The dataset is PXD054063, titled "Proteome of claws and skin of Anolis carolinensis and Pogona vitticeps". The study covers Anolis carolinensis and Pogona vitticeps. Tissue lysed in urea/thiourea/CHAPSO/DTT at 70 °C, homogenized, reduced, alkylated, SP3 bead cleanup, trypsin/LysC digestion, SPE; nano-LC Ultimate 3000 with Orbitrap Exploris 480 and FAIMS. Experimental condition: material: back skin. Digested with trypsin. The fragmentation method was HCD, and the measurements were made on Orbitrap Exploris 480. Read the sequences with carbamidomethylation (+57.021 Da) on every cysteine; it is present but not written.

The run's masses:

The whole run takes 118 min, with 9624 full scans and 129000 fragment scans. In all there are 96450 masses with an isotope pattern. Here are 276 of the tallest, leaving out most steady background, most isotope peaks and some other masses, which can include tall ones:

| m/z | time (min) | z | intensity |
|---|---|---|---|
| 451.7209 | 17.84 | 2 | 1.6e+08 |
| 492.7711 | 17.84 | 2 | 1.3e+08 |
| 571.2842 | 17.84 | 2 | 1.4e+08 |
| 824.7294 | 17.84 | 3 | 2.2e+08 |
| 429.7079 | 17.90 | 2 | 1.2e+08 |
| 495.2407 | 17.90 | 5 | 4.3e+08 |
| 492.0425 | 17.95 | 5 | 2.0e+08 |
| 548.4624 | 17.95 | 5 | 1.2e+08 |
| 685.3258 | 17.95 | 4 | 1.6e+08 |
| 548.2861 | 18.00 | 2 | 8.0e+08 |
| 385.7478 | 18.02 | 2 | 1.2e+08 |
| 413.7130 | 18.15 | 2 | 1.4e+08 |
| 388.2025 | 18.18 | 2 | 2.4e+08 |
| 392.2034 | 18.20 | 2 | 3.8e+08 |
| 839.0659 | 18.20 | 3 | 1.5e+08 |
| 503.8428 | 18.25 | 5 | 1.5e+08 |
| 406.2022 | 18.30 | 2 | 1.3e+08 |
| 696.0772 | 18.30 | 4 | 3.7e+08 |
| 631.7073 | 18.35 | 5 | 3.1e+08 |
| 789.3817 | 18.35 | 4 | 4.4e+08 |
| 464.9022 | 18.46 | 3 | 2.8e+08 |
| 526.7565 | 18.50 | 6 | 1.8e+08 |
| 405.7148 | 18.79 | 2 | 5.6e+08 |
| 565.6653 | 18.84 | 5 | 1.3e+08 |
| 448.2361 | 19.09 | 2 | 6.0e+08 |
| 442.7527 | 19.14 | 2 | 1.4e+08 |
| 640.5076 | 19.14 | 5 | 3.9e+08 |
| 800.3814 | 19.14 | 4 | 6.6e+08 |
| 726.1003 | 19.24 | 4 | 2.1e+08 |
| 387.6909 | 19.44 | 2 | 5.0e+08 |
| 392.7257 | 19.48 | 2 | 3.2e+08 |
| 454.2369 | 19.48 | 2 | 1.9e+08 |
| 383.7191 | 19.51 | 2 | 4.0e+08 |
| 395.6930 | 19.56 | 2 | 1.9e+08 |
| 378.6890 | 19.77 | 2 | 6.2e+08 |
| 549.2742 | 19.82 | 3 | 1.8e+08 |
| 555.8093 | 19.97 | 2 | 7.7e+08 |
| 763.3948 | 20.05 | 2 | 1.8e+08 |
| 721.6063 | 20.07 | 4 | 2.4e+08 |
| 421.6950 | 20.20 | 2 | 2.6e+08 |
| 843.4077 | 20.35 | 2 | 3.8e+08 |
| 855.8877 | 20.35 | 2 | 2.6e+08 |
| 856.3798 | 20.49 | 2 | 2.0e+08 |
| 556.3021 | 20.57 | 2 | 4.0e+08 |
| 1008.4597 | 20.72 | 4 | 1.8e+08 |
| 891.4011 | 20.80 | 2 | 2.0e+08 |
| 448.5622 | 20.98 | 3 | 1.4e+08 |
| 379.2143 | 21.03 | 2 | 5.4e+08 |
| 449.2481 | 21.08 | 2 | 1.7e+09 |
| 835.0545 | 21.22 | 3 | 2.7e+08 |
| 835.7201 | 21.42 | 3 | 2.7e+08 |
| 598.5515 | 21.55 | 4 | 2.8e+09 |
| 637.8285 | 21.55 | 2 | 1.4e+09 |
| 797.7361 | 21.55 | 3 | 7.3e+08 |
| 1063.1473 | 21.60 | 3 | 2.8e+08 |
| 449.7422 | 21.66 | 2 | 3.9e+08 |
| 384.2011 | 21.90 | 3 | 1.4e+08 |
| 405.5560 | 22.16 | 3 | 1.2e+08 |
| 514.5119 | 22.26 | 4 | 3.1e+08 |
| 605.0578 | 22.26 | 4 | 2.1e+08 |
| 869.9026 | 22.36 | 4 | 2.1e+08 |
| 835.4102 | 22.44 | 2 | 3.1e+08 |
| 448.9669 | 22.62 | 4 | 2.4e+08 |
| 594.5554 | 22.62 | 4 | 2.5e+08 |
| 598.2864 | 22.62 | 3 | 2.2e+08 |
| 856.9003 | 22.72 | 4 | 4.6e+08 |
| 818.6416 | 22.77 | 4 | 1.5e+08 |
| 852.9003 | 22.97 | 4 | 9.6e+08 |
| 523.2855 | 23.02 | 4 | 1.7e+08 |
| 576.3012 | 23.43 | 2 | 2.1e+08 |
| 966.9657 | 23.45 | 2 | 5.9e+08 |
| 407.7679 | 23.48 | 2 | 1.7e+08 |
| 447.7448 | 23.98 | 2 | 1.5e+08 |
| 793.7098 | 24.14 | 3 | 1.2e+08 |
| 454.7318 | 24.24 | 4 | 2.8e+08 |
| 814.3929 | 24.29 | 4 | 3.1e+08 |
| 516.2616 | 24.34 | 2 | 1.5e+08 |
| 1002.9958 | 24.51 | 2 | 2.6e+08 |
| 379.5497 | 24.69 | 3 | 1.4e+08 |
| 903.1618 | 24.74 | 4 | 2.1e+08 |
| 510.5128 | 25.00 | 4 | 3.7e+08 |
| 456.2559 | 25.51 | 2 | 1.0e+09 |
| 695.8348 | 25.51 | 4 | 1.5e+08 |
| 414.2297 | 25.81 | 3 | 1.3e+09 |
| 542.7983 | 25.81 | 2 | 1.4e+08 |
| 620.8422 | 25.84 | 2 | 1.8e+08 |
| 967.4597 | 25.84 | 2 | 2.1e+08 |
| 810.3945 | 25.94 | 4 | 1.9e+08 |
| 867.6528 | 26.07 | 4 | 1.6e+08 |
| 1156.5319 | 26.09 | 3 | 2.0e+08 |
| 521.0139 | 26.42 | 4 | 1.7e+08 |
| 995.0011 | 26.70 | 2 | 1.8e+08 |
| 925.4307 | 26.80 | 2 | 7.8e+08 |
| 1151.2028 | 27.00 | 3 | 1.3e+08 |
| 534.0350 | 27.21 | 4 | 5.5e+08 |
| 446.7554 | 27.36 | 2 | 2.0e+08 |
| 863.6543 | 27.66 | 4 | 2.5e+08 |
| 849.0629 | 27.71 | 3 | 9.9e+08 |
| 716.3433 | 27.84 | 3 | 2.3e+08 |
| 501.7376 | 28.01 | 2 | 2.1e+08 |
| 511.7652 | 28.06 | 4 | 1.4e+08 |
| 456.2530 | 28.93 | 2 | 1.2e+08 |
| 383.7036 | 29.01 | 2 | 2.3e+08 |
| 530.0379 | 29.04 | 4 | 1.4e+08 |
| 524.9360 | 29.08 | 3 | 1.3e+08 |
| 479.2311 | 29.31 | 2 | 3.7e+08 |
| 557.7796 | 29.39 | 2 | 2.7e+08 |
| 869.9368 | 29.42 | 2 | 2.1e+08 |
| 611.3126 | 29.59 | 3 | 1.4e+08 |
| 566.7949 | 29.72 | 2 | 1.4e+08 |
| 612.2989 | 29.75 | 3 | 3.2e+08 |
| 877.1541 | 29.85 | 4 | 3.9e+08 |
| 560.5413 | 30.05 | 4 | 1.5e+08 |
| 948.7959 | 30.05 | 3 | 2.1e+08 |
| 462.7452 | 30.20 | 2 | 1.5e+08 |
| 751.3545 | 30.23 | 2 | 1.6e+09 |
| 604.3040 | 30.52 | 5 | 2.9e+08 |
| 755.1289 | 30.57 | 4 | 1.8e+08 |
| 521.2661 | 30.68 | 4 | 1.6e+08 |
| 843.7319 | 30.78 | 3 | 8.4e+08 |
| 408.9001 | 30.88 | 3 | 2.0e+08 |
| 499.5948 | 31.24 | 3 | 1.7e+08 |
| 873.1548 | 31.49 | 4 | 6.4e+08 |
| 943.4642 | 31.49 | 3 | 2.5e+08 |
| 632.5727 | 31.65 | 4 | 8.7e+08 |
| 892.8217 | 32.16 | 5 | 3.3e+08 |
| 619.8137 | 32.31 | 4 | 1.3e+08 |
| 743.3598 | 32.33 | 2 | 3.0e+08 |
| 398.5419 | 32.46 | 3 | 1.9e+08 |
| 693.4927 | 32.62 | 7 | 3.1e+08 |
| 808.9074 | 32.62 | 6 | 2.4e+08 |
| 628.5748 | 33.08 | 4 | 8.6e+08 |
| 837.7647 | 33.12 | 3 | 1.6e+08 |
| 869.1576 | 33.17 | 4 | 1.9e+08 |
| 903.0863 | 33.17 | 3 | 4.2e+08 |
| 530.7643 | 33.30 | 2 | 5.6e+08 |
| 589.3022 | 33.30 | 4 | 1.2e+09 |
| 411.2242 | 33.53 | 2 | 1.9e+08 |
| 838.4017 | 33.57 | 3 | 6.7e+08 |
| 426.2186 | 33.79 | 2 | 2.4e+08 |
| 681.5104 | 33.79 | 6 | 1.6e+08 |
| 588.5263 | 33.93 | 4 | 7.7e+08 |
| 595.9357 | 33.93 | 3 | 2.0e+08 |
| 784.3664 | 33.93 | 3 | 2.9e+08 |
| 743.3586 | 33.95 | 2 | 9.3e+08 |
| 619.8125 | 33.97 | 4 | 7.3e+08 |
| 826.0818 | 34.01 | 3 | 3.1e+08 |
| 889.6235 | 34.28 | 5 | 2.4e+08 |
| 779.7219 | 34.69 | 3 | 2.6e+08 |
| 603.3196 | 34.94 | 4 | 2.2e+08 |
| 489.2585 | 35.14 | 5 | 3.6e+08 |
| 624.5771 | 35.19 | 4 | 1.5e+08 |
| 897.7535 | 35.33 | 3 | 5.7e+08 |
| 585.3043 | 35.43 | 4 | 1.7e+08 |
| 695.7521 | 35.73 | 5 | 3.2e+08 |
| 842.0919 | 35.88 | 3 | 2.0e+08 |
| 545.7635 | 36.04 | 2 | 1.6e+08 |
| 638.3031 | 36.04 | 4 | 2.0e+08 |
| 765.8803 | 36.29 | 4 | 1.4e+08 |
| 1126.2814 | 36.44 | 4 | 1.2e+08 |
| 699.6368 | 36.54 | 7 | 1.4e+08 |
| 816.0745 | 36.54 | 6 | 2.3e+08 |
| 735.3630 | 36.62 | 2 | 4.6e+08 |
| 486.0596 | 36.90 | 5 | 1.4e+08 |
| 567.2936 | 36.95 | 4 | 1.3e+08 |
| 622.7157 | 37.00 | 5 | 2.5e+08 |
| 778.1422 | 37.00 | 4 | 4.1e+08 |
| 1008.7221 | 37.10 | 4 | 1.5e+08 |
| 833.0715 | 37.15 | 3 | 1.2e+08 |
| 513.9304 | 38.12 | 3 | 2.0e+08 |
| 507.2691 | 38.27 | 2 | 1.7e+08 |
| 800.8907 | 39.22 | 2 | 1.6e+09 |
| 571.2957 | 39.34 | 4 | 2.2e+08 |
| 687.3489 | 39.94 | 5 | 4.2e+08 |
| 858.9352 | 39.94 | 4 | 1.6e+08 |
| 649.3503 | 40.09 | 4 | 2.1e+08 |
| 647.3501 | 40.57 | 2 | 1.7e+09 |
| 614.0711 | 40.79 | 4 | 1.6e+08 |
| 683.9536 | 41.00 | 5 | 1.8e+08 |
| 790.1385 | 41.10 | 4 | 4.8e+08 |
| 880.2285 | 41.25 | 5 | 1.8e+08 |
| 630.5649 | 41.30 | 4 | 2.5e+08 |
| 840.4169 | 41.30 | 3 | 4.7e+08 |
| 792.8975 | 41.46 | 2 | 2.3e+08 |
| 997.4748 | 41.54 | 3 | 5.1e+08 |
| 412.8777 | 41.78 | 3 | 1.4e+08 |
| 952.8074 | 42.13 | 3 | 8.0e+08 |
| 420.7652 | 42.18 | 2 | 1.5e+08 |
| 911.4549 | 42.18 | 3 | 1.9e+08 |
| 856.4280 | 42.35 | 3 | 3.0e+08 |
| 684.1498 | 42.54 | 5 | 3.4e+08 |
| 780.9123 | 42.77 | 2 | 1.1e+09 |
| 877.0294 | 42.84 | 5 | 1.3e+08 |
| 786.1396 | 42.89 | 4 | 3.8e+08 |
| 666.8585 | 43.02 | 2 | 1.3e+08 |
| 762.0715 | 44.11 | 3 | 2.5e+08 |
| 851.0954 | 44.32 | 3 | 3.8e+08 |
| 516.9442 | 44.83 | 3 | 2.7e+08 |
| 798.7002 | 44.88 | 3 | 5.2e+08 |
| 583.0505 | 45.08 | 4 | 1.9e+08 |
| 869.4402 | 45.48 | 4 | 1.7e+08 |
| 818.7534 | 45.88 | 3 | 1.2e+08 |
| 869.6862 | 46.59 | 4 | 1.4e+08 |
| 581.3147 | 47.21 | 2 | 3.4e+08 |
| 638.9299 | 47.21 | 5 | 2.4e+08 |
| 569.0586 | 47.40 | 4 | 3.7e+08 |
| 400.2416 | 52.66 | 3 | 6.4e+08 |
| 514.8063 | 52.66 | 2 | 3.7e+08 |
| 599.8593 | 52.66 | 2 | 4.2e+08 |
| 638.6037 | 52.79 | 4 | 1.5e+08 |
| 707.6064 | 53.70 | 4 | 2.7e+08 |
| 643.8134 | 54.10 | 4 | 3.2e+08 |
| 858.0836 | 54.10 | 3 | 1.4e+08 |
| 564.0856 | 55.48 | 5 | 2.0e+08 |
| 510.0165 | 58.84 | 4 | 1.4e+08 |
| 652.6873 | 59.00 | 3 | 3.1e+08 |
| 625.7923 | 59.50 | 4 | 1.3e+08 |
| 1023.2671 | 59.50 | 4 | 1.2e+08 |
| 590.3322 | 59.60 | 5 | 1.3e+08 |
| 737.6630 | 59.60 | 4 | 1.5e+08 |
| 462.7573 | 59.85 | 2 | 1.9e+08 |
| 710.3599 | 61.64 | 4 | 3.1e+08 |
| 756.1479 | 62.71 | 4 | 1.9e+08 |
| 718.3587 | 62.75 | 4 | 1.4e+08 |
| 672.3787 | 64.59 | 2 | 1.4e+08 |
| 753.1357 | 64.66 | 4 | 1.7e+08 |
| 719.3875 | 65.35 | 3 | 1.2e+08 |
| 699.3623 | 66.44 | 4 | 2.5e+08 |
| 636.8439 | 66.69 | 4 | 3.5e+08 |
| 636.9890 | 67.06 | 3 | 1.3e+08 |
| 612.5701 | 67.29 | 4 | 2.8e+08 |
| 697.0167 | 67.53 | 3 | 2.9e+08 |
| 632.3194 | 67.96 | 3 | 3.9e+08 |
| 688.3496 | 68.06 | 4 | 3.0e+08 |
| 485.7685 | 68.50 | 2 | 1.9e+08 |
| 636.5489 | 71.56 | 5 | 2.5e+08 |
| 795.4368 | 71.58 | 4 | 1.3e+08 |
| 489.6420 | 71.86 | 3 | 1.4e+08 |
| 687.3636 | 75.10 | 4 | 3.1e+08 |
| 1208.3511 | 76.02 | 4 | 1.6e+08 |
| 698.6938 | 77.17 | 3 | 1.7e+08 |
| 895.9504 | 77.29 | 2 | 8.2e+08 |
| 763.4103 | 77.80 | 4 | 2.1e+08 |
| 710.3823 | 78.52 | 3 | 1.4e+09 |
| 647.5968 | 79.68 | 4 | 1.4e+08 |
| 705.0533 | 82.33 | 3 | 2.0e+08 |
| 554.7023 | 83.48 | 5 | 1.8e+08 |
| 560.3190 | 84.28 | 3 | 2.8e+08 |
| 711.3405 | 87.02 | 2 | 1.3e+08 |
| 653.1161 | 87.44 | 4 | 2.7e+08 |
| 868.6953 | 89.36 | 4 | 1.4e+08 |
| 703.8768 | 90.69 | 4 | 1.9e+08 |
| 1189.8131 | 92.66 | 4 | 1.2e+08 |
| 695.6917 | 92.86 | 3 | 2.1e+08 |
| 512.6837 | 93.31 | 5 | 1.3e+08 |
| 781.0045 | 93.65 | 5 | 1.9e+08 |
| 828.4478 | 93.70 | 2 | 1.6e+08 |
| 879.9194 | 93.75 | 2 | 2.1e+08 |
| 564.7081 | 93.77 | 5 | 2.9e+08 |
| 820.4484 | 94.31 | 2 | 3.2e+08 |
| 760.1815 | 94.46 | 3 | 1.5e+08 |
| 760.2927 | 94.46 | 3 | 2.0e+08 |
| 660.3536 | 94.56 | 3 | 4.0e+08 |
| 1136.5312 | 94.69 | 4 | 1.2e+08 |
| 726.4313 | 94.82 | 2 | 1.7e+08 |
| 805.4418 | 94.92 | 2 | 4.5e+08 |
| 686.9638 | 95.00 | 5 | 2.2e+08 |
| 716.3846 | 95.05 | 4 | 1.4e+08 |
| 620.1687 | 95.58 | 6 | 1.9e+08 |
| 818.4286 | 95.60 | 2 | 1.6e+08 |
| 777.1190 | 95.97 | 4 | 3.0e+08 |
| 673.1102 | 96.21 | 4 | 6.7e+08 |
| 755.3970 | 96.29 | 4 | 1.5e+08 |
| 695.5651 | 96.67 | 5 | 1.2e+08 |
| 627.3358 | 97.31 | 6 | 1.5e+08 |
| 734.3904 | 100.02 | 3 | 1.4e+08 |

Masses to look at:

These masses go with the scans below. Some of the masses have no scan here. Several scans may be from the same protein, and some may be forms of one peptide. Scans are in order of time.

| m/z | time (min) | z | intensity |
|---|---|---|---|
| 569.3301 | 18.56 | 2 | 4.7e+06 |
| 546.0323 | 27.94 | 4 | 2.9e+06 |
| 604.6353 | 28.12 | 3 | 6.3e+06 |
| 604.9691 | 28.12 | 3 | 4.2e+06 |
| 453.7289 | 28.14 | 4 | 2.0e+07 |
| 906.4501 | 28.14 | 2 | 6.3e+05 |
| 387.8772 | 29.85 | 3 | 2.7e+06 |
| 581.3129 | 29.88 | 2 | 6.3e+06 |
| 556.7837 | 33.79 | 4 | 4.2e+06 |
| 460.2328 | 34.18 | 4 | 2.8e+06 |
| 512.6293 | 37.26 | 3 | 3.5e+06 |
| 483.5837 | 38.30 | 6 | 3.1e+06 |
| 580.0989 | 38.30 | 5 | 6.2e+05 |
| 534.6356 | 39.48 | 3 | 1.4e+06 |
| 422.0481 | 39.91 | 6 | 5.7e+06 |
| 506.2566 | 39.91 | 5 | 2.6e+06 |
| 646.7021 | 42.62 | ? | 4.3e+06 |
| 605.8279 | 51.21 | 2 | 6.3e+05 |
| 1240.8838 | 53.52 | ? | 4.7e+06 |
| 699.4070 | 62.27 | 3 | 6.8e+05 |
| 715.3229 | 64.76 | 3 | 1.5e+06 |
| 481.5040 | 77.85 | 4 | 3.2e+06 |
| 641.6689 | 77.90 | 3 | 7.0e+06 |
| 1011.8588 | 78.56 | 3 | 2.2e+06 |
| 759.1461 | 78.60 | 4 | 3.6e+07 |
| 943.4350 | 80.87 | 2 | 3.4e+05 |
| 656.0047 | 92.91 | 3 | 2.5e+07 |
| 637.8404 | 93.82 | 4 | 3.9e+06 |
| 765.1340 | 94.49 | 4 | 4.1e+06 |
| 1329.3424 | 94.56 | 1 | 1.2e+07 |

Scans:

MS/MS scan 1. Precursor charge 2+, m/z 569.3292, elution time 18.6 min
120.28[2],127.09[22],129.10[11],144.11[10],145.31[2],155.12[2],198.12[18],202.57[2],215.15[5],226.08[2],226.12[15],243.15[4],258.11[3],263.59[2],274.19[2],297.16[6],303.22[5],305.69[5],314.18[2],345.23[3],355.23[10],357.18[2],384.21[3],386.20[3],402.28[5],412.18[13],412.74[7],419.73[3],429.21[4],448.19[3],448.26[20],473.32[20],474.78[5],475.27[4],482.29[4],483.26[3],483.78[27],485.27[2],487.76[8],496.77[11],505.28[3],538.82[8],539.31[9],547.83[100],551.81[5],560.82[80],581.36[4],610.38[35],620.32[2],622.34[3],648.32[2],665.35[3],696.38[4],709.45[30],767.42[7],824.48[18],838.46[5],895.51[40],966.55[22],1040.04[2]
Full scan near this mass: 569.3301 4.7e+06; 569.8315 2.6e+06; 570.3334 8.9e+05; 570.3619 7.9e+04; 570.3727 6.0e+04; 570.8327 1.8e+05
Identified fragments:
303.22: y2
402.28: y3
473.32: y4
610.38: y5
305.69: y5++
709.45: y6
355.23: y6++
824.48: y7
412.74: y7++
895.51: y8
448.26: y8++
966.55: y9
483.78: y9++
243.15: b2
314.18: b3
429.21: b4
665.35: b6
129.10: y1-H2O
474.78: y9-H2O++
475.27: y9-NH3++
226.12: b2-NH3
297.16: b3-NH3
412.18: b4-NH3
648.32: b6-NH3
487.76: b9-NH3++
144.11: a1
215.15: a2
560.82: precursor-NH3++
258.11: int(AAD)
357.18: int(AADV)
Matches:
1. K[+43.0058]AADVHAVRK, moderate
2. [+43.0058]-KAADVHAVRK, very low

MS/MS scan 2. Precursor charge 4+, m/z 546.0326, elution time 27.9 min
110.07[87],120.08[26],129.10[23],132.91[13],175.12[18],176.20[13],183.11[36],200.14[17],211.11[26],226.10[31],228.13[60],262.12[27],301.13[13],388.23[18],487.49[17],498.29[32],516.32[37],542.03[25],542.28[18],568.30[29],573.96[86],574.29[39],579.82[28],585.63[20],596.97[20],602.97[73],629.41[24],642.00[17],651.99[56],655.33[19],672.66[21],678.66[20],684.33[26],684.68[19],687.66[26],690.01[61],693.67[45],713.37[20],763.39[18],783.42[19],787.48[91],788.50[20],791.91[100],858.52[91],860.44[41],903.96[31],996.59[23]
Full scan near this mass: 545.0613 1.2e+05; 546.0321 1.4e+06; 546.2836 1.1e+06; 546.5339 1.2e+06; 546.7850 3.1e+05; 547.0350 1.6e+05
Identified fragments:
175.12: y1
388.23: y3
516.32: y4
629.41: y5
787.48: y7
858.52: y8
498.29: y9++
579.82: y10++
763.39: y13++
791.91: y14++
860.44: y15++
573.96: y15+++
903.96: y16++
602.97: y16+++
651.99: y17+++
690.01: y18+++
228.13: b2
211.11: b2-NH3
200.14: a2
262.12: int(NF)
110.07: H immonium
120.08: F immonium
Matches:
1. LNFSHGTHEYHAGTIKNVR, very high

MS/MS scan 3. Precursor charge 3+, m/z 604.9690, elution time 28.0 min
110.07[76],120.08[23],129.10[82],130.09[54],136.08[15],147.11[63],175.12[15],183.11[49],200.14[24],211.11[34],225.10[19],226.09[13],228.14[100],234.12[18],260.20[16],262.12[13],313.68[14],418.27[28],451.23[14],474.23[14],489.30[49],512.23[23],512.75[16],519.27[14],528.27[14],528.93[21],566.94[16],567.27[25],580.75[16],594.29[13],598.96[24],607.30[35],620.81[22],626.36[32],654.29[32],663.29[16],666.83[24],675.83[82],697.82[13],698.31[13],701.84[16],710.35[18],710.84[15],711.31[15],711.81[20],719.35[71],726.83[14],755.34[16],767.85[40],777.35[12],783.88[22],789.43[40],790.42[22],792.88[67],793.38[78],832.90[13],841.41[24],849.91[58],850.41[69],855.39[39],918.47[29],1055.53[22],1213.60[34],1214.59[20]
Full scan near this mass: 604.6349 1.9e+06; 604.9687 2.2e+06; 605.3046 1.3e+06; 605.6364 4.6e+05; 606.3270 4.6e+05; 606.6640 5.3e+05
Identified fragments:
147.11: y1
260.20: y2
418.27: y4
489.30: y5
626.36: y6
313.68: y6++
789.43: y7
918.47: y8
1055.53: y9
528.27: y9++
1213.60: y11
607.30: y11++
675.83: y12++
719.35: y13++
792.88: y14++
528.93: y14+++
849.91: y15++
566.94: y15+++
228.14: b2
512.23: b9++
697.82: b12++
129.10: y1-H2O
130.09: y1-NH3
451.23: y8-NH3++
519.27: y9-H2O++
666.83: y12-H2O++
710.35: y13-H2O++
710.84: y13-NH3++
783.88: y14-H2O++
841.41: y15-NH3++
211.11: b2-NH3
767.85: b14-H2O++
200.14: a2
598.96: precursor-NH3+++
225.10: int(SH)
234.12: int(NF-CO)
262.12: int(NF)
110.07: H immonium
120.08: F immonium
136.08: Y immonium
567.27: y15+++ 13C
793.38: y14++ 13C
850.41: y15++ 13C
Matches:
1. LNFSHGTHEYHAGTIK isolated at M+1, very high

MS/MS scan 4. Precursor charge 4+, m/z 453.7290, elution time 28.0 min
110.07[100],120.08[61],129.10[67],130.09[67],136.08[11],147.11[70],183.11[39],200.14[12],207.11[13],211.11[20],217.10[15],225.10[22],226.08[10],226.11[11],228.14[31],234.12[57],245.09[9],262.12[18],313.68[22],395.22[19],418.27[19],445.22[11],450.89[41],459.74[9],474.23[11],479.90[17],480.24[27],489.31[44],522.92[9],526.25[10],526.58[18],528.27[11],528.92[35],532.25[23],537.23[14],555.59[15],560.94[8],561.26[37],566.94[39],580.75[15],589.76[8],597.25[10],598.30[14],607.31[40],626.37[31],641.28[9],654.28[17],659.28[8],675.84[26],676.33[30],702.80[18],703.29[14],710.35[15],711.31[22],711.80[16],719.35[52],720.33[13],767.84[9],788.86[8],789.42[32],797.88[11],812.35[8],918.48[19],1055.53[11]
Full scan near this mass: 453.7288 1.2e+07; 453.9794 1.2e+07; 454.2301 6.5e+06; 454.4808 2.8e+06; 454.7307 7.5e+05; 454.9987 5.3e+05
Against scan 2, the neutral mass is about 369.21 Da lighter. The peaks in common include scan 2's b2. Shifted by that mass, divided by the ion's charge: that scan's y4 to 147.11 (y1 here), y7 to 418.27 (y4 here), y8 to 489.31 (y5 here), y9++ to 313.68 (y6++ here), y10++ to 395.22 (y7++ here).
Identified fragments:
147.11: y1
418.27: y4
489.31: y5
626.37: y6
313.68: y6++
789.42: y7
395.22: y7++
918.48: y8
459.74: y8++
1055.53: y9
528.27: y9++
607.31: y11++
675.84: y12++
450.89: y12+++
719.35: y13++
479.90: y13+++
528.92: y14+++
566.94: y15+++
228.14: b2
129.10: y1-H2O
130.09: y1-NH3
598.30: y11-H2O++
710.35: y13-H2O++
211.11: b2-NH3
767.84: b14-H2O++
200.14: a2
225.10: int(SH)
234.12: int(NF-CO)
262.12: int(NF)
110.07: H immonium
120.08: F immonium
136.08: Y immonium
480.24: y13+++ 13C
Matches:
1. LNFSHGTHEYHAGTIK, very high

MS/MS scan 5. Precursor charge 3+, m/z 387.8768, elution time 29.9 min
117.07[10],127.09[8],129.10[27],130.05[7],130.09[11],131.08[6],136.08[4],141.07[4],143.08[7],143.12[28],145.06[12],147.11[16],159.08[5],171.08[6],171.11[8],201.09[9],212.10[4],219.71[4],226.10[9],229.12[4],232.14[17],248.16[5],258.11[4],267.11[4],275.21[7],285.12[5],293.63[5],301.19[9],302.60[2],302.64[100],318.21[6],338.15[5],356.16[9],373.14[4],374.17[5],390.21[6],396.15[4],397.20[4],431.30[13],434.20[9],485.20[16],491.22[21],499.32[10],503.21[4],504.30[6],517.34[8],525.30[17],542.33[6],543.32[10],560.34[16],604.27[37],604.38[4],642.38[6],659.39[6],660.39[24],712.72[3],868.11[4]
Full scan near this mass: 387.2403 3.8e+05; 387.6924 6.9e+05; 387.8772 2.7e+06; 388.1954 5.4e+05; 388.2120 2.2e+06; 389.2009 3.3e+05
Identified fragments:
147.11: y1
318.21: y2
431.30: y3
560.34: y4
145.06: b2
374.17: b5
503.21: b6
129.10: y1-H2O
130.09: y1-NH3
301.19: y2-NH3
542.33: y4-H2O
543.32: y4-NH3
642.38: y5-NH3
285.12: b4-H2O
356.16: b5-H2O
485.20: b6-H2O
117.07: a2
Matches:
1. GSGTAEVELK[+43.0058]K, high

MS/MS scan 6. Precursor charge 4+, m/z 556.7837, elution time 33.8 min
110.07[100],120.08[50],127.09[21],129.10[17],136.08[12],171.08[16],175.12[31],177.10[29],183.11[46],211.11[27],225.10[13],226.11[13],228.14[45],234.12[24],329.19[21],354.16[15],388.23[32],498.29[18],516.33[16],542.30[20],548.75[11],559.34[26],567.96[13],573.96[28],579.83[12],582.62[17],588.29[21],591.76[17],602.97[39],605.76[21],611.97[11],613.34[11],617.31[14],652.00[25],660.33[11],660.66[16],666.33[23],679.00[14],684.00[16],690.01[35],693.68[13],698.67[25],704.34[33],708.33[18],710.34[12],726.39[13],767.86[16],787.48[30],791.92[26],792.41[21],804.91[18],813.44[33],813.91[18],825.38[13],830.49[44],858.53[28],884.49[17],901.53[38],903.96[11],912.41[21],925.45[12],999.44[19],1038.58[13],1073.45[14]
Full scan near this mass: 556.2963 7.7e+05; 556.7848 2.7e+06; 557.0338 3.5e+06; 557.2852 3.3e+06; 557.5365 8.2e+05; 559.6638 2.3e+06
Identified fragments: -
Matches: no peptide assigned

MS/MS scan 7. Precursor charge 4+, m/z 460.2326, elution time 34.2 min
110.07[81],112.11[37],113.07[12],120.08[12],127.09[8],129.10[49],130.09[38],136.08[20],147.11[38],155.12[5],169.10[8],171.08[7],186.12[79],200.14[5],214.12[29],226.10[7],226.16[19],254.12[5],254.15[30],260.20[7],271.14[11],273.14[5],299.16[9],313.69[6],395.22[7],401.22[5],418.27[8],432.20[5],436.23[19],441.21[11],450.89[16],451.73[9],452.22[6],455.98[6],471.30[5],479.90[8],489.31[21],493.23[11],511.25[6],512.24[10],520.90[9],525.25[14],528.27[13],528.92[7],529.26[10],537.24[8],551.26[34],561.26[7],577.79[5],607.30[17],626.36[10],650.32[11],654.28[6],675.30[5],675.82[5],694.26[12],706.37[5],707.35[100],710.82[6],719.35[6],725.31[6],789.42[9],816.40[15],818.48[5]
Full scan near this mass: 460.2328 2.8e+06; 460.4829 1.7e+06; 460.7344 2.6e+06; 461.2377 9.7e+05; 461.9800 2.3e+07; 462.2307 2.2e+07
Against scan 4, this peptide measures about 26.01 Da heavier. The peaks in common include that scan's y7, y7++, y9++, y11++, y12+++, y13++, y13+++ and y14+++. Shifted by that mass: scan 4's b2 to 254.15.
Identified fragments:
147.11: y1
260.20: y2
418.27: y4
489.31: y5
626.36: y6
313.69: y6++
789.42: y7
395.22: y7++
528.27: y9++
607.30: y11++
675.82: y12++
450.89: y12+++
719.35: y13++
479.90: y13+++
528.92: y14+++
254.15: b2
401.22: b3
525.25: b9++
675.30: b11++
710.82: b12++
493.23: b13+++
129.10: y1-H2O
130.09: y1-NH3
471.30: y5-H2O
451.73: b8-H2O++
452.22: b8-NH3++
112.11: a1
226.16: a2
455.98: precursor-NH3++++
110.07: H immonium
120.08: F immonium
136.08: Y immonium
529.26: y14+++ 13C
Matches:
1. [+26.0157]-LNFSHGTHEYHAGTIK, high

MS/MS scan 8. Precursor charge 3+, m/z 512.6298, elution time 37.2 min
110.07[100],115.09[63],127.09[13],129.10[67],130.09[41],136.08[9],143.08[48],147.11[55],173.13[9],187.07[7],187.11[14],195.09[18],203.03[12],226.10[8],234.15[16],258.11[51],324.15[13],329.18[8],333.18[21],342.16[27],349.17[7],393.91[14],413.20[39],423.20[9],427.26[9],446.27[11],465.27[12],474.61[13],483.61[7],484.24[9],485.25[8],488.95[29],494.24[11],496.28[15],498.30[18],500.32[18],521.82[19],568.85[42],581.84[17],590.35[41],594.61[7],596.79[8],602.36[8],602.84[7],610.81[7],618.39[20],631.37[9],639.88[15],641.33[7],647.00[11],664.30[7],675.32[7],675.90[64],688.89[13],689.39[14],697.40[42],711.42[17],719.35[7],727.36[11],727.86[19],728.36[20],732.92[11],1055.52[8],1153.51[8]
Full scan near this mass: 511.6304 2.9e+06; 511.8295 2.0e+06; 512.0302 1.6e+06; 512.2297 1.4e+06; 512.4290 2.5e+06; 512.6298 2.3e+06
Identified fragments:
147.11: y1
333.18: y3
446.27: y4
521.82: y9++
590.35: y10++
639.88: y11++
697.40: y12++
465.27: y12+++
732.92: y13++
488.95: y13+++
143.08: b2
258.11: b3
494.24: b5
496.28: b9++
602.36: b11++
129.10: y1-H2O
130.09: y1-NH3
581.84: y10-NH3++
631.37: y11-NH3++
688.89: y12-NH3++
115.09: a2
187.07: int(AD)
423.20: int(ADVH)
110.07: H immonium
Matches:
1. AADVHAVRK[+43.0058]VLGEK, moderate

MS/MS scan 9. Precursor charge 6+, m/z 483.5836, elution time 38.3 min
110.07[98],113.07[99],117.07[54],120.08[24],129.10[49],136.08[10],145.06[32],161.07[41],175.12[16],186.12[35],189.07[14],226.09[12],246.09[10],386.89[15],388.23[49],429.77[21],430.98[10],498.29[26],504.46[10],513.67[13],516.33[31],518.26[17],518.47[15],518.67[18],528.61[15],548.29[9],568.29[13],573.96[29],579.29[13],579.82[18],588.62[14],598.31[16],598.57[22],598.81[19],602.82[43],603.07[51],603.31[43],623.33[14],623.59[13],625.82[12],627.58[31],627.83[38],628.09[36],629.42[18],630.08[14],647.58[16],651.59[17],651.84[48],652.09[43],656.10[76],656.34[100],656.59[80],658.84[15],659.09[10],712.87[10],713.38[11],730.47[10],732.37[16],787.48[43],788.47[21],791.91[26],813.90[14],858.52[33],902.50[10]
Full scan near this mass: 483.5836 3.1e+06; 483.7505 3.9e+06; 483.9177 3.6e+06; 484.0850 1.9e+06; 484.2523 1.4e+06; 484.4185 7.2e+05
Against scan 2, the neutral mass is about 715.36 Da heavier. The peaks in common include that scan's y4, y5, y7, y8, y9++, y10++, y14++ and y15+++.
Identified fragments:
175.12: y1
388.23: y3
516.33: y4
629.42: y5
730.47: y6
787.48: y7
858.52: y8
429.77: y8++
498.29: y9++
579.82: y10++
386.89: y10+++
712.87: y12++
791.91: y14++
573.96: y15+++
145.06: b2
117.07: a2
110.07: H immonium
120.08: F immonium
136.08: Y immonium
713.38: y12++ 13C
Matches:
1. SGMNVARLNFSHGTHEYHAGTIKNVR, very high

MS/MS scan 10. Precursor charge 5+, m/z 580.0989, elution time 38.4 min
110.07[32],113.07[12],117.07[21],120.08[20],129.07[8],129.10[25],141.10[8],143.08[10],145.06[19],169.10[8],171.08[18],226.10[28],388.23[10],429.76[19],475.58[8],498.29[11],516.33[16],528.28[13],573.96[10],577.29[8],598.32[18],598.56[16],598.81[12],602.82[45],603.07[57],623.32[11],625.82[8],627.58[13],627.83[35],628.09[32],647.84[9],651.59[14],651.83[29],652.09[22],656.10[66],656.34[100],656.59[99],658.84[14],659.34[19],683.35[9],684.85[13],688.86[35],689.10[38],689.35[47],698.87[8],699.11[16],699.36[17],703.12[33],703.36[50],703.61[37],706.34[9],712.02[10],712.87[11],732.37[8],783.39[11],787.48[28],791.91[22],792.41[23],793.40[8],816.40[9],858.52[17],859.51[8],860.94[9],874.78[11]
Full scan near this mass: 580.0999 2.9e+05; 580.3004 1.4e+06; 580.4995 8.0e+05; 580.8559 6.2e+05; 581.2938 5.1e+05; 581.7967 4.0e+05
The same neutral mass as scan 9, at another charge and at about the same time. Recurring here: that scan's y4, y7, y8, y8++, y9++, y12++, y14++ and y15+++.
Identified fragments:
388.23: y3
516.33: y4
787.48: y7
858.52: y8
429.76: y8++
498.29: y9++
712.87: y12++
475.58: y12+++
791.91: y14++
528.28: y14+++
573.96: y15+++
145.06: b2
783.39: y14-NH3++
117.07: a2
110.07: H immonium
120.08: F immonium
792.41: y14++ 13C
Matches:
1. SGMNVARLNFSHGTHEYHAGTIKNVR, high

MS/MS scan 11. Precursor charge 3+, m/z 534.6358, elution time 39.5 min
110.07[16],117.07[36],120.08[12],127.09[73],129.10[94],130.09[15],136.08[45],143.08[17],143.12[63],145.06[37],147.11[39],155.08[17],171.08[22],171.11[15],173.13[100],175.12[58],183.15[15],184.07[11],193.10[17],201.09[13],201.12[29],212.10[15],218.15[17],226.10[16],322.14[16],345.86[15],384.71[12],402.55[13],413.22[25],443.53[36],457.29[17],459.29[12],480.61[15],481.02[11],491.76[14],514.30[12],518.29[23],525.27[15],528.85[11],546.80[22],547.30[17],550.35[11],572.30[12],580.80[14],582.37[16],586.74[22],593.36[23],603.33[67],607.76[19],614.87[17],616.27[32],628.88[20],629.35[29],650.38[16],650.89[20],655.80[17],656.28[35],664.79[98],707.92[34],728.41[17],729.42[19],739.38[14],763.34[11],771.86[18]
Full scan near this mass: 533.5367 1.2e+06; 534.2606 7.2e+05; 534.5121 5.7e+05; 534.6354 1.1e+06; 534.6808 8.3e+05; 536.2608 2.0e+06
Identified fragments:
147.11: y1
459.29: y5
550.35: y10++
614.87: y11++
650.38: y12++
729.42: y14++
145.06: b2
572.30: b11++
728.41: b15++
129.10: y1-H2O
130.09: y1-NH3
184.07: b3-H2O
117.07: a2
650.89: y12++ 13C
Matches:
1. GSGTAEVELK[+43.0058]KGAALK, very low
2. GSGTAEVELKK[+43.0058]GAALK, very low

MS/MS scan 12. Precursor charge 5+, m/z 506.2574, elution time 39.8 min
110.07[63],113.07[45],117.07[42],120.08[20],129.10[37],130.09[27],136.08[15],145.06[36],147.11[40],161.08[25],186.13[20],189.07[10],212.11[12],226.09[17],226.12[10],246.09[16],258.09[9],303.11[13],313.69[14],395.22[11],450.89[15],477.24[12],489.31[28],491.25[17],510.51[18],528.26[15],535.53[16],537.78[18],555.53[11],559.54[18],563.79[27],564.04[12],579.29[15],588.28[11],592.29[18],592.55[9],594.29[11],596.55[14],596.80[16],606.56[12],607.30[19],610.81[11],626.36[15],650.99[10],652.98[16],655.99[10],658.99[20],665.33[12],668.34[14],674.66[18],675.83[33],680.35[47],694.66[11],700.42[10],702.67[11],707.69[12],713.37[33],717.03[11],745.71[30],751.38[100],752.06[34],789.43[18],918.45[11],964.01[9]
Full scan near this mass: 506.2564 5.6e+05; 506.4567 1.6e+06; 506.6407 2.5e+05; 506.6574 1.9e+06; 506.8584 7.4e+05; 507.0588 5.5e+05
Compared with scan 9, the neutral mass is about 369.21 Da lighter. Recurring here: scan 9's b2. Shifted by that mass, divided by the ion's charge: that scan's y8 to 489.31 (y5 here), y9++ to 313.69 (y6++ here), y10++ to 395.22 (y7++ here), y12++ to 528.26 (y9++ here), y14++ to 607.30 (y11++ here).
Identified fragments:
147.11: y1
489.31: y5
626.36: y6
313.69: y6++
789.43: y7
395.22: y7++
528.26: y9++
607.30: y11++
675.83: y12++
450.89: y12+++
680.35: y18+++
713.37: y19+++
751.38: y20+++
145.06: b2
129.10: y1-H2O
130.09: y1-NH3
258.09: b3-H2O
117.07: a2
161.08: int(GM-CO)
189.07: int(GM)
303.11: int(GMN)
110.07: H immonium
120.08: F immonium
136.08: Y immonium
Matches:
1. SGMNVARLNFSHGTHEYHAGTIK, high

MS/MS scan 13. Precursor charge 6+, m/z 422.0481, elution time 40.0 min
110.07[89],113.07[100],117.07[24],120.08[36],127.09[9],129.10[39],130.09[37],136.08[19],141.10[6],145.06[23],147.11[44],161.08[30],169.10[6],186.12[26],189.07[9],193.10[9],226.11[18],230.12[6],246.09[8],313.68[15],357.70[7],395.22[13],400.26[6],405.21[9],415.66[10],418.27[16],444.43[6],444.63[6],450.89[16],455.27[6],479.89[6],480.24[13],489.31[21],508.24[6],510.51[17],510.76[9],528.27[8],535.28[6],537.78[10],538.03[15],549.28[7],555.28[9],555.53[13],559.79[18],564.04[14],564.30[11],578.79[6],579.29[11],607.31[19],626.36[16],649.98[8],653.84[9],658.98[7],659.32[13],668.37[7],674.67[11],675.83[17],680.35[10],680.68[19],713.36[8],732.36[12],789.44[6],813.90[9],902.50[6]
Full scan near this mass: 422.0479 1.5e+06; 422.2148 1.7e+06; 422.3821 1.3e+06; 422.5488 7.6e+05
Same neutral mass as scan 12, in a different charge state and at about the same time. Shared peaks include scan 12's y7, y7++, y9++, y11++, y12++, y12+++, y18+++ and y19+++.
Identified fragments:
147.11: y1
418.27: y4
489.31: y5
626.36: y6
313.68: y6++
789.44: y7
395.22: y7++
528.27: y9++
578.79: y10++
607.31: y11++
405.21: y11+++
675.83: y12++
450.89: y12+++
479.89: y13+++
680.35: y18+++
713.36: y19+++
145.06: b2
129.10: y1-H2O
130.09: y1-NH3
400.26: y4-H2O
117.07: a2
161.08: int(GM-CO)
189.07: int(GM)
230.12: int(AGT)
246.09: int(MN)
455.27: int(ARLN)
110.07: H immonium
120.08: F immonium
136.08: Y immonium
680.68: y18+++ 13C
Matches:
1. SGMNVARLNFSHGTHEYHAGTIK, very high

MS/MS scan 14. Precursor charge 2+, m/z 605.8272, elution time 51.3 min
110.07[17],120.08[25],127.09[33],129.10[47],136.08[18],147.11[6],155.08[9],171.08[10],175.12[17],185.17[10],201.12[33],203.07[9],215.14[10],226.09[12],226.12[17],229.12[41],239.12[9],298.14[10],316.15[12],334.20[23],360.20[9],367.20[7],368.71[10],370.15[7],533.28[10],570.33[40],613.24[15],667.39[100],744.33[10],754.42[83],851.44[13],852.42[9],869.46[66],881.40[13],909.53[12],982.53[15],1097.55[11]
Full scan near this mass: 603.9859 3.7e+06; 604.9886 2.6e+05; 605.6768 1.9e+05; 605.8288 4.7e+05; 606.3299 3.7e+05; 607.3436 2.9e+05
Identified fragments:
175.12: y1
360.20: y3
570.33: y5
667.39: y6
334.20: y6++
754.42: y7
869.46: y8
982.53: y9
1097.55: y10
229.12: b2
851.44: b8
368.71: y7-H2O++
852.42: y8-NH3
201.12: a2
203.07: int(DS)
298.14: int(IDS-H2O)
316.15: int(IDS)
Matches:
1. LDIDSPPINAR, very high

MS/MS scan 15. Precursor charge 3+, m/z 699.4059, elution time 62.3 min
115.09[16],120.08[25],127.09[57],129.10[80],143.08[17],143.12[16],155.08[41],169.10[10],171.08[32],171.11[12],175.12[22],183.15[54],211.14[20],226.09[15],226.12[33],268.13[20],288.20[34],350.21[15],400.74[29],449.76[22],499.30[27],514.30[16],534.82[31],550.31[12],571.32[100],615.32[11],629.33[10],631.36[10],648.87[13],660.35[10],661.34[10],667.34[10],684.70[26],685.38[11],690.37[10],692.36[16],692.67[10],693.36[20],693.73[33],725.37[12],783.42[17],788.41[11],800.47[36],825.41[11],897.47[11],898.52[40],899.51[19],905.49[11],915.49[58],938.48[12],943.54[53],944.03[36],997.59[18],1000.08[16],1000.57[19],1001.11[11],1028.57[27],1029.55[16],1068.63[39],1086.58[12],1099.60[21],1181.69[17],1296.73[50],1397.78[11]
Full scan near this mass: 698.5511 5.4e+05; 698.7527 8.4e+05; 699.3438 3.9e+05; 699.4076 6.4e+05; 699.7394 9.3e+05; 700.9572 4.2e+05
Identified fragments:
175.12: y1
288.20: y2
514.30: y4
571.32: y5
350.21: y6++
800.47: y7
400.74: y7++
915.49: y8
1028.57: y9
1099.60: y10
550.31: y10++
943.54: y17++
1000.08: y18++
211.14: b2
631.36: b5
898.52: b8
449.76: b8++
997.59: b9
499.30: b9++
1068.63: b10
534.82: b10++
1181.69: b11
1296.73: b12
648.87: b12++
1397.78: b13
897.47: y8-H2O
183.15: a2
693.73: precursor-NH3+++
127.09: int(GP-CO)
143.12: int(VA-CO)
155.08: int(GP)
171.11: int(VA)
Matches:
1. PITYRPVAVALDTKGPEIR, very high

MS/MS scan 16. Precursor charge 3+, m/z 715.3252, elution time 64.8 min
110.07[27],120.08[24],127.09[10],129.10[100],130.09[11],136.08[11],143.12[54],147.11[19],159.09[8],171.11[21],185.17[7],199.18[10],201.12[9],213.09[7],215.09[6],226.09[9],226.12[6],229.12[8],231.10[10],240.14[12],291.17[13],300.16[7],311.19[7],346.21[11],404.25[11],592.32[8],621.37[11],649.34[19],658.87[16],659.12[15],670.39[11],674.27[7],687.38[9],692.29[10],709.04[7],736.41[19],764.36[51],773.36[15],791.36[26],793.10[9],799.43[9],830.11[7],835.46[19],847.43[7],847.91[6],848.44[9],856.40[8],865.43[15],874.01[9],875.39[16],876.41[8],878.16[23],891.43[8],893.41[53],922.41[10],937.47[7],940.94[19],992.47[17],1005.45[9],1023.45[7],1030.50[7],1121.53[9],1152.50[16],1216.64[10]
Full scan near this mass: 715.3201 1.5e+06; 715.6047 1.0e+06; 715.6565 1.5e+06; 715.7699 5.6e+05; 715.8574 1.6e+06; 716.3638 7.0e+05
Identified fragments:
147.11: y1
291.17: y3
404.25: y4
592.32: y6
649.34: y7
764.36: y8
893.41: y9
992.47: y10
1121.53: y11
692.29: b6
791.36: b7
922.41: b8
1023.45: b9
1152.50: b10
129.10: y1-H2O
130.09: y1-NH3
875.39: y9-H2O
240.14: b2-H2O
674.27: b6-H2O
773.36: b7-H2O
1005.45: b9-H2O
120.08: F immonium
Matches:
1. EKGDDFVMTEVEN[+0.9840]GGMLGSK, very high

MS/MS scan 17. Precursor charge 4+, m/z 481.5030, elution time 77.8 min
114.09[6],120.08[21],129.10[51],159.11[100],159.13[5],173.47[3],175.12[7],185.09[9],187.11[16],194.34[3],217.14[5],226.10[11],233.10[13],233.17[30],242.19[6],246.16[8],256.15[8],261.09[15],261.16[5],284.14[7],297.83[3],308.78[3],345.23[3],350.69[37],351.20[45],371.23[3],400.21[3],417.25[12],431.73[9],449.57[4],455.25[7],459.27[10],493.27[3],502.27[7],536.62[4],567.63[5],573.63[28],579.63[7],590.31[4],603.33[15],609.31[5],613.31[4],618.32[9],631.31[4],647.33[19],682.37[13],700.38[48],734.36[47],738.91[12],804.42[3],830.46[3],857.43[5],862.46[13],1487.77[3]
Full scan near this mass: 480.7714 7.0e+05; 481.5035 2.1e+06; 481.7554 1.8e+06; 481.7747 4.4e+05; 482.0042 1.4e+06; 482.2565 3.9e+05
Identified fragments:
175.12: y1
246.16: y2
345.23: y3
459.27: y4
590.31: y5
647.33: y6
734.36: y7
862.46: y8
431.73: y8++
618.32: y11++
682.37: y12++
455.25: y12+++
738.91: y13++
804.42: y14++
536.62: y14+++
579.63: y15+++
187.11: b2
609.31: y11-H2O++
159.11: a2
233.10: int(EM-CO)
242.19: int(LK)
261.09: int(EM)
502.27: int(EMLK)
Matches:
1. SVEMLKEMIKSGMNVAR, very high

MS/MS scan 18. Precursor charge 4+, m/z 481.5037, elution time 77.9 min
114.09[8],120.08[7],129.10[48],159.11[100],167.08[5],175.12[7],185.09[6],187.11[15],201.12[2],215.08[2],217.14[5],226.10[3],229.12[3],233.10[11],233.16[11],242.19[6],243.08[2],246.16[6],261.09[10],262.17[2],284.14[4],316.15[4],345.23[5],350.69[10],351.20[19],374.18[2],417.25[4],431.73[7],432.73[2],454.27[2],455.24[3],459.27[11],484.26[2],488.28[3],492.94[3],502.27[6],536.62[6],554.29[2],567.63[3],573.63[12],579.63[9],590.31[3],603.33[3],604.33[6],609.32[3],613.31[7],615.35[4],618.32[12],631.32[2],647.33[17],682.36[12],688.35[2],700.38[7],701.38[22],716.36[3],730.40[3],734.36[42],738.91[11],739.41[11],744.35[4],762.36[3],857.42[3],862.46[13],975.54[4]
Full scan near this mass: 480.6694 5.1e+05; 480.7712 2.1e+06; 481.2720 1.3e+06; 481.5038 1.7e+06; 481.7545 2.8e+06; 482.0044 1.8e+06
The same precursor as scan 17 and at about the same time. Recurring here: scan 17's y8, y8++, y11++, y12++, y12+++, y13++, y14+++ and y15+++.
Identified fragments:
175.12: y1
246.16: y2
345.23: y3
459.27: y4
590.31: y5
647.33: y6
734.36: y7
862.46: y8
431.73: y8++
975.54: y9
488.28: y9++
618.32: y11++
682.36: y12++
455.24: y12+++
738.91: y13++
492.94: y13+++
536.62: y14+++
579.63: y15+++
187.11: b2
316.15: b3
716.36: y7-H2O
609.32: y11-H2O++
730.40: y13-NH3++
159.11: a2
201.12: int(VE-CO)
229.12: int(VE)
233.10: int(EM-CO)
242.19: int(LK)
243.08: int(EM-H2O)
261.09: int(EM)
374.18: int(EML)
502.27: int(EMLK)
739.41: y13++ 13C
Matches:
1. SVEMLKEMIKSGMNVAR, very high

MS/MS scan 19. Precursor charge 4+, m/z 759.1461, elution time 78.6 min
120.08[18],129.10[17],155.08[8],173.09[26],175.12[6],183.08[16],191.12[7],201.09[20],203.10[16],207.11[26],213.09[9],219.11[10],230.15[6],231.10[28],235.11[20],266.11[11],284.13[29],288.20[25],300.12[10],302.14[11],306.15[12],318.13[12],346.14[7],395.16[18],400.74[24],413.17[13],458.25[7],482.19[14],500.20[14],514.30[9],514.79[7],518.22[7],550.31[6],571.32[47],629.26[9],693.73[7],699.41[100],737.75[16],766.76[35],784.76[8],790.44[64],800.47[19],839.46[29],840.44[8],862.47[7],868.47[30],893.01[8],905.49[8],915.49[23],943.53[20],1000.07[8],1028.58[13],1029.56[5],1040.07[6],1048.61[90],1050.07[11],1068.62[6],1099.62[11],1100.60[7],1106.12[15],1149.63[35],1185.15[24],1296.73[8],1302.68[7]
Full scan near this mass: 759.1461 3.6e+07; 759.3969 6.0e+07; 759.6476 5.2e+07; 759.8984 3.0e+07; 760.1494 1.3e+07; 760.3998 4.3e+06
Relative to scan 15, the neutral mass is about 937.36 Da heavier. The peaks in common include that scan's y7, y7++, y8, y9, y10, y10++, y17++ and y18++.
Identified fragments:
175.12: y1
288.20: y2
514.30: y4
571.32: y5
800.47: y7
400.74: y7++
915.49: y8
458.25: y8++
1028.58: y9
514.79: y9++
1099.62: y10
550.31: y10++
893.01: y16++
943.53: y17++
1000.07: y18++
1048.61: y19++
1106.12: y20++
737.75: y20+++
1149.63: y21++
766.76: y21+++
1185.15: y22++
790.44: y22+++
839.46: y23+++
868.47: y24+++
201.09: b2
302.14: b3
518.22: b5
183.08: b2-H2O
284.13: b3-H2O
413.17: b4-H2O
500.20: b5-H2O
173.09: a2
155.08: int(GP)
191.12: int(FA-CO)
203.10: int(TE-CO)
207.11: int(SF-CO)
213.09: int(DP)
219.11: int(FA)
230.15: int(TK)
231.10: int(TE)
235.11: int(SF)
300.12: int(SDP)
306.15: int(SFA)
318.13: int(TES)
120.08: F immonium
Matches:
1. EATESFASDPITYRPVAVALDTKGPEIR, high
2. EATESFASDPISYRPVAIALDTKGPEIR, very low

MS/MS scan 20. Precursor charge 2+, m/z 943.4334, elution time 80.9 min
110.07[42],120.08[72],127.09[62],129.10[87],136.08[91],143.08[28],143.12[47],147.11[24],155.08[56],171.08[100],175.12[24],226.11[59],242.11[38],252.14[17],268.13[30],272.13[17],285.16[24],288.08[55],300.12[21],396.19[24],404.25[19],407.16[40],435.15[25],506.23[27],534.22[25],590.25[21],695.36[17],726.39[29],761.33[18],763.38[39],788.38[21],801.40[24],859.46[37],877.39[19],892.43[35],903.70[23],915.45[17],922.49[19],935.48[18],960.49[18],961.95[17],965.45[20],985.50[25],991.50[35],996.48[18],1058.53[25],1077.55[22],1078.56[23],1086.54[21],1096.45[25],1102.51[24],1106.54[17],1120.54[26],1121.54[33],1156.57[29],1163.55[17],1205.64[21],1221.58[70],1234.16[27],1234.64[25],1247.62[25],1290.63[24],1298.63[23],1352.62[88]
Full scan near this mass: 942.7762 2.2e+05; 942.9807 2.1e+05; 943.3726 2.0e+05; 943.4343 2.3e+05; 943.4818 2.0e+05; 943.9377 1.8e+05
Identified fragments:
147.11: y1
404.25: y4
763.38: y8
892.43: y9
991.50: y10
1120.54: y11
1221.58: y12
1352.62: y13
288.08: b3
435.15: b4
534.22: b5
129.10: y1-H2O
1102.51: y11-H2O
407.16: a4
506.23: a5
120.08: F immonium
1121.54: y11 13C
Matches:
1. GDDFVMTEVENGGMLGSK, high

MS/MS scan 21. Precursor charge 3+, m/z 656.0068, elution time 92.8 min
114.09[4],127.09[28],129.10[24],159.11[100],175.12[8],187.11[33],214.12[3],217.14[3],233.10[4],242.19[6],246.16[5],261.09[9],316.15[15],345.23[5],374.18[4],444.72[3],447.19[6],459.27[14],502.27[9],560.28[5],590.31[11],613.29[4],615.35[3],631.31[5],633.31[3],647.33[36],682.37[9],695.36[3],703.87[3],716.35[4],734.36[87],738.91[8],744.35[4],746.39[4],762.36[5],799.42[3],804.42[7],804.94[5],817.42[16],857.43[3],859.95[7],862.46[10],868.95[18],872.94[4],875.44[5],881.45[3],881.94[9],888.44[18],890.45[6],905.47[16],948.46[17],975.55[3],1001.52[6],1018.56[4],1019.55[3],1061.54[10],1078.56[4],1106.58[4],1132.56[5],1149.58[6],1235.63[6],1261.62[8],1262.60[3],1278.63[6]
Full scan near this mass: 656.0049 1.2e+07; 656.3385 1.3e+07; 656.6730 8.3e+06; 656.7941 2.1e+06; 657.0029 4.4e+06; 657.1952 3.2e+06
Against scan 18, the neutral mass is about 43.01 Da heavier. Recurring here: scan 18's b3, y1, y2, y3, y4, y5, y6 and y7. Moved by the same mass, divided by the ion's charge: that scan's y8 to 905.47, y12++ to 703.87.
Identified fragments:
175.12: y1
246.16: y2
345.23: y3
459.27: y4
590.31: y5
647.33: y6
734.36: y7
905.47: y8
1149.58: y10
1278.63: y11
703.87: y12++
890.45: y15++
187.11: b2
316.15: b3
447.19: b4
560.28: b5
817.42: b7
948.46: b8
1061.54: b9
716.35: y7-H2O
888.44: y8-NH3
444.72: y8-NH3++
1001.52: y9-NH3
1132.56: y10-NH3
1261.62: y11-NH3
631.31: y11-NH3++
695.36: y12-NH3++
881.45: y15-H2O++
881.94: y15-NH3++
159.11: a2
214.12: int(NV)
233.10: int(EM-CO)
242.19: int(LK)
261.09: int(EM)
374.18: int(EML)
502.27: int(EMLK)
Matches:
1. SVEMLKEMIK[+43.0058]SGMNVAR, high

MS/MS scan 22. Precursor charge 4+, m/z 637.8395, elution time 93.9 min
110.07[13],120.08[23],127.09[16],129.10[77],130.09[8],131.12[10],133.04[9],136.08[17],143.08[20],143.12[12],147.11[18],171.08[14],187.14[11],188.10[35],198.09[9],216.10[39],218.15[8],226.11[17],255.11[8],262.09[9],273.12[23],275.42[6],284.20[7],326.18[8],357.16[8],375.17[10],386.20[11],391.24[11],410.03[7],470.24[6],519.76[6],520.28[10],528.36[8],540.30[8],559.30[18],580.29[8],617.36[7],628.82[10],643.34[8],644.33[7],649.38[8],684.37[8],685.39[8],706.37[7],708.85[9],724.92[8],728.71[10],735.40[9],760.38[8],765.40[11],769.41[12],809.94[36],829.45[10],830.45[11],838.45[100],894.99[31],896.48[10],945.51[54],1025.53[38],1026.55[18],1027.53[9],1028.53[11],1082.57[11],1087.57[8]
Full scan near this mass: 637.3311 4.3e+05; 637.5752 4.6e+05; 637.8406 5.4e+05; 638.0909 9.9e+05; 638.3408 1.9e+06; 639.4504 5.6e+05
Identified fragments:
147.11: y1
391.24: y3
520.28: y4
809.94: y14++
540.30: y14+++
838.45: y15++
559.30: y15+++
894.99: y16++
945.51: y17++
1025.53: y18++
216.10: b2
273.12: b3
386.20: b4
760.38: b7
1027.53: b10
129.10: y1-H2O
130.09: y1-NH3
829.45: y15-H2O++
198.09: b2-H2O
255.11: b3-H2O
706.37: b14-NH3++
188.10: a2
262.09: int(CT)
284.20: int(GII)
357.16: int(ICT-H2O)
375.17: int(ICT)
133.04: C(cam) immonium
Matches:
1. NTGIICTIGPASRSVEMLKEMIK, very high

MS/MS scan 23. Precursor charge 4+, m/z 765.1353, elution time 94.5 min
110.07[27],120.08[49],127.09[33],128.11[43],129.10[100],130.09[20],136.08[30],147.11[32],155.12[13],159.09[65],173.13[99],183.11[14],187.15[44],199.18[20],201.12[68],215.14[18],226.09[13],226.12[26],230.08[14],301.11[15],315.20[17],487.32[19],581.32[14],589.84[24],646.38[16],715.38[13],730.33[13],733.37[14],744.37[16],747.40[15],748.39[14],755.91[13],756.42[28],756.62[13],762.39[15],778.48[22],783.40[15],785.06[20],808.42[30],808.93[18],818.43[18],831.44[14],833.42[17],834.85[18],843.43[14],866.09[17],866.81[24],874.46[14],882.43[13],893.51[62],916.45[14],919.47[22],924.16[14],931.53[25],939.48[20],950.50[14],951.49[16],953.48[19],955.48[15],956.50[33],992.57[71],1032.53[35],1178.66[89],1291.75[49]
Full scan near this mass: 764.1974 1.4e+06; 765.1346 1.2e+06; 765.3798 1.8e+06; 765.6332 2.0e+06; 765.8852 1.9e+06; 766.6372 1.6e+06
Identified fragments:
147.11: y1
187.15: y3++
487.32: y4
778.48: y6
893.51: y7
992.57: y8
1178.66: y9
589.84: y9++
1291.75: y10
646.38: y10++
201.12: b2
129.10: y1-H2O
130.09: y1-NH3
581.32: y9-NH3++
808.93: y13-NH3++
183.11: b2-H2O
744.37: b7-NH3
173.13: a2
215.14: int(TL)
230.08: int(DN)
301.11: int(DNA)
120.08: F immonium
136.08: Y immonium
159.09: W immonium
Matches:
1. VTLDNAFMEKCDENVLWVDYKNLIK, high

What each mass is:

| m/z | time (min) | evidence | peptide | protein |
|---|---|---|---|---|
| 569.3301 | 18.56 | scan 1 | K[+43.0058]AADVHAVRK (site uncertain) | PKM |
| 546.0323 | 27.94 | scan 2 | LNFSHGTHEYHAGTIKNVR | PKM |
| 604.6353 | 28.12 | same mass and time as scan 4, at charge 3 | LNFSHGTHEYHAGTIK | PKM |
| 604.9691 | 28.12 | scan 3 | LNFSHGTHEYHAGTIK isolated at M+1 | PKM |
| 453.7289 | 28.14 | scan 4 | LNFSHGTHEYHAGTIK | PKM |
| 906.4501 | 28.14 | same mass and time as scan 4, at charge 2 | LNFSHGTHEYHAGTIK | PKM |
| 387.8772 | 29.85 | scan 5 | GSGTAEVELK[+43.0058]K | PKM |
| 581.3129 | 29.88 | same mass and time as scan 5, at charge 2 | GSGTAEVELK[+43.0058]K | PKM |
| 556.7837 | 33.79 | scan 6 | no label | - |
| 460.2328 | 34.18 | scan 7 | [+26.0157]-LNFSHGTHEYHAGTIK | PKM |
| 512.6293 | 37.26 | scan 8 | AADVHAVRK[+43.0058]VLGEK (uncertain) | PKM, if the peptide is right |
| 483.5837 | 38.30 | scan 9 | SGMNVARLNFSHGTHEYHAGTIKNVR | PKM |
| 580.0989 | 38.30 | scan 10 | SGMNVARLNFSHGTHEYHAGTIKNVR | PKM |
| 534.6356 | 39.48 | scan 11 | GSGTAEVELK[+43.0058]KGAALK (only a guess) | PKM, if the peptide is right |
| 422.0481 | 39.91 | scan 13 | SGMNVARLNFSHGTHEYHAGTIK | PKM |
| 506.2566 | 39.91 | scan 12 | SGMNVARLNFSHGTHEYHAGTIK | PKM |
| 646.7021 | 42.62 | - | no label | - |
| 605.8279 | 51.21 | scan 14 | LDIDSPPINAR | PKM |
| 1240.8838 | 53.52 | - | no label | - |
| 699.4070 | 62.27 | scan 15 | PITYRPVAVALDTKGPEIR | PKM |
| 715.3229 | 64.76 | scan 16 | EKGDDFVMTEVEN[+0.9840]GGMLGSK | PKM |
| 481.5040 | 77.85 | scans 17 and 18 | SVEMLKEMIKSGMNVAR | PKM |
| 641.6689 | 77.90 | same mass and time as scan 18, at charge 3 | SVEMLKEMIKSGMNVAR | PKM |
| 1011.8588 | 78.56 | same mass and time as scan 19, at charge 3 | EATESFASDPITYRPVAVALDTKGPEIR | PKM |
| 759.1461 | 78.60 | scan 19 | EATESFASDPITYRPVAVALDTKGPEIR | PKM |
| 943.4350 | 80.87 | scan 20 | GDDFVMTEVENGGMLGSK | PKM |
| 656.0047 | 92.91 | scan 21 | SVEMLKEMIK[+43.0058]SGMNVAR | PKM |
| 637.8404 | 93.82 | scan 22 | NTGIICTIGPASRSVEMLKEMIK | PKM |
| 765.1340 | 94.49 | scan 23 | VTLDNAFMEKCDENVLWVDYKNLIK | PKM |
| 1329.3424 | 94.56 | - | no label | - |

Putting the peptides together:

- Scans 1, 2, 3, 4, 5, 7, 9, 10, 12, 13, 14, 15, 16, 17, 18, 19, 20, 21, 22 and 23: 14 peptides of Pyruvate kinase (PKM, A0A6J0TE35). These scans cover residues 71-158, 164-174, 180-204, 225-244 and 285-294 of its 569 residues. Scans 8 and 11 may belong here too.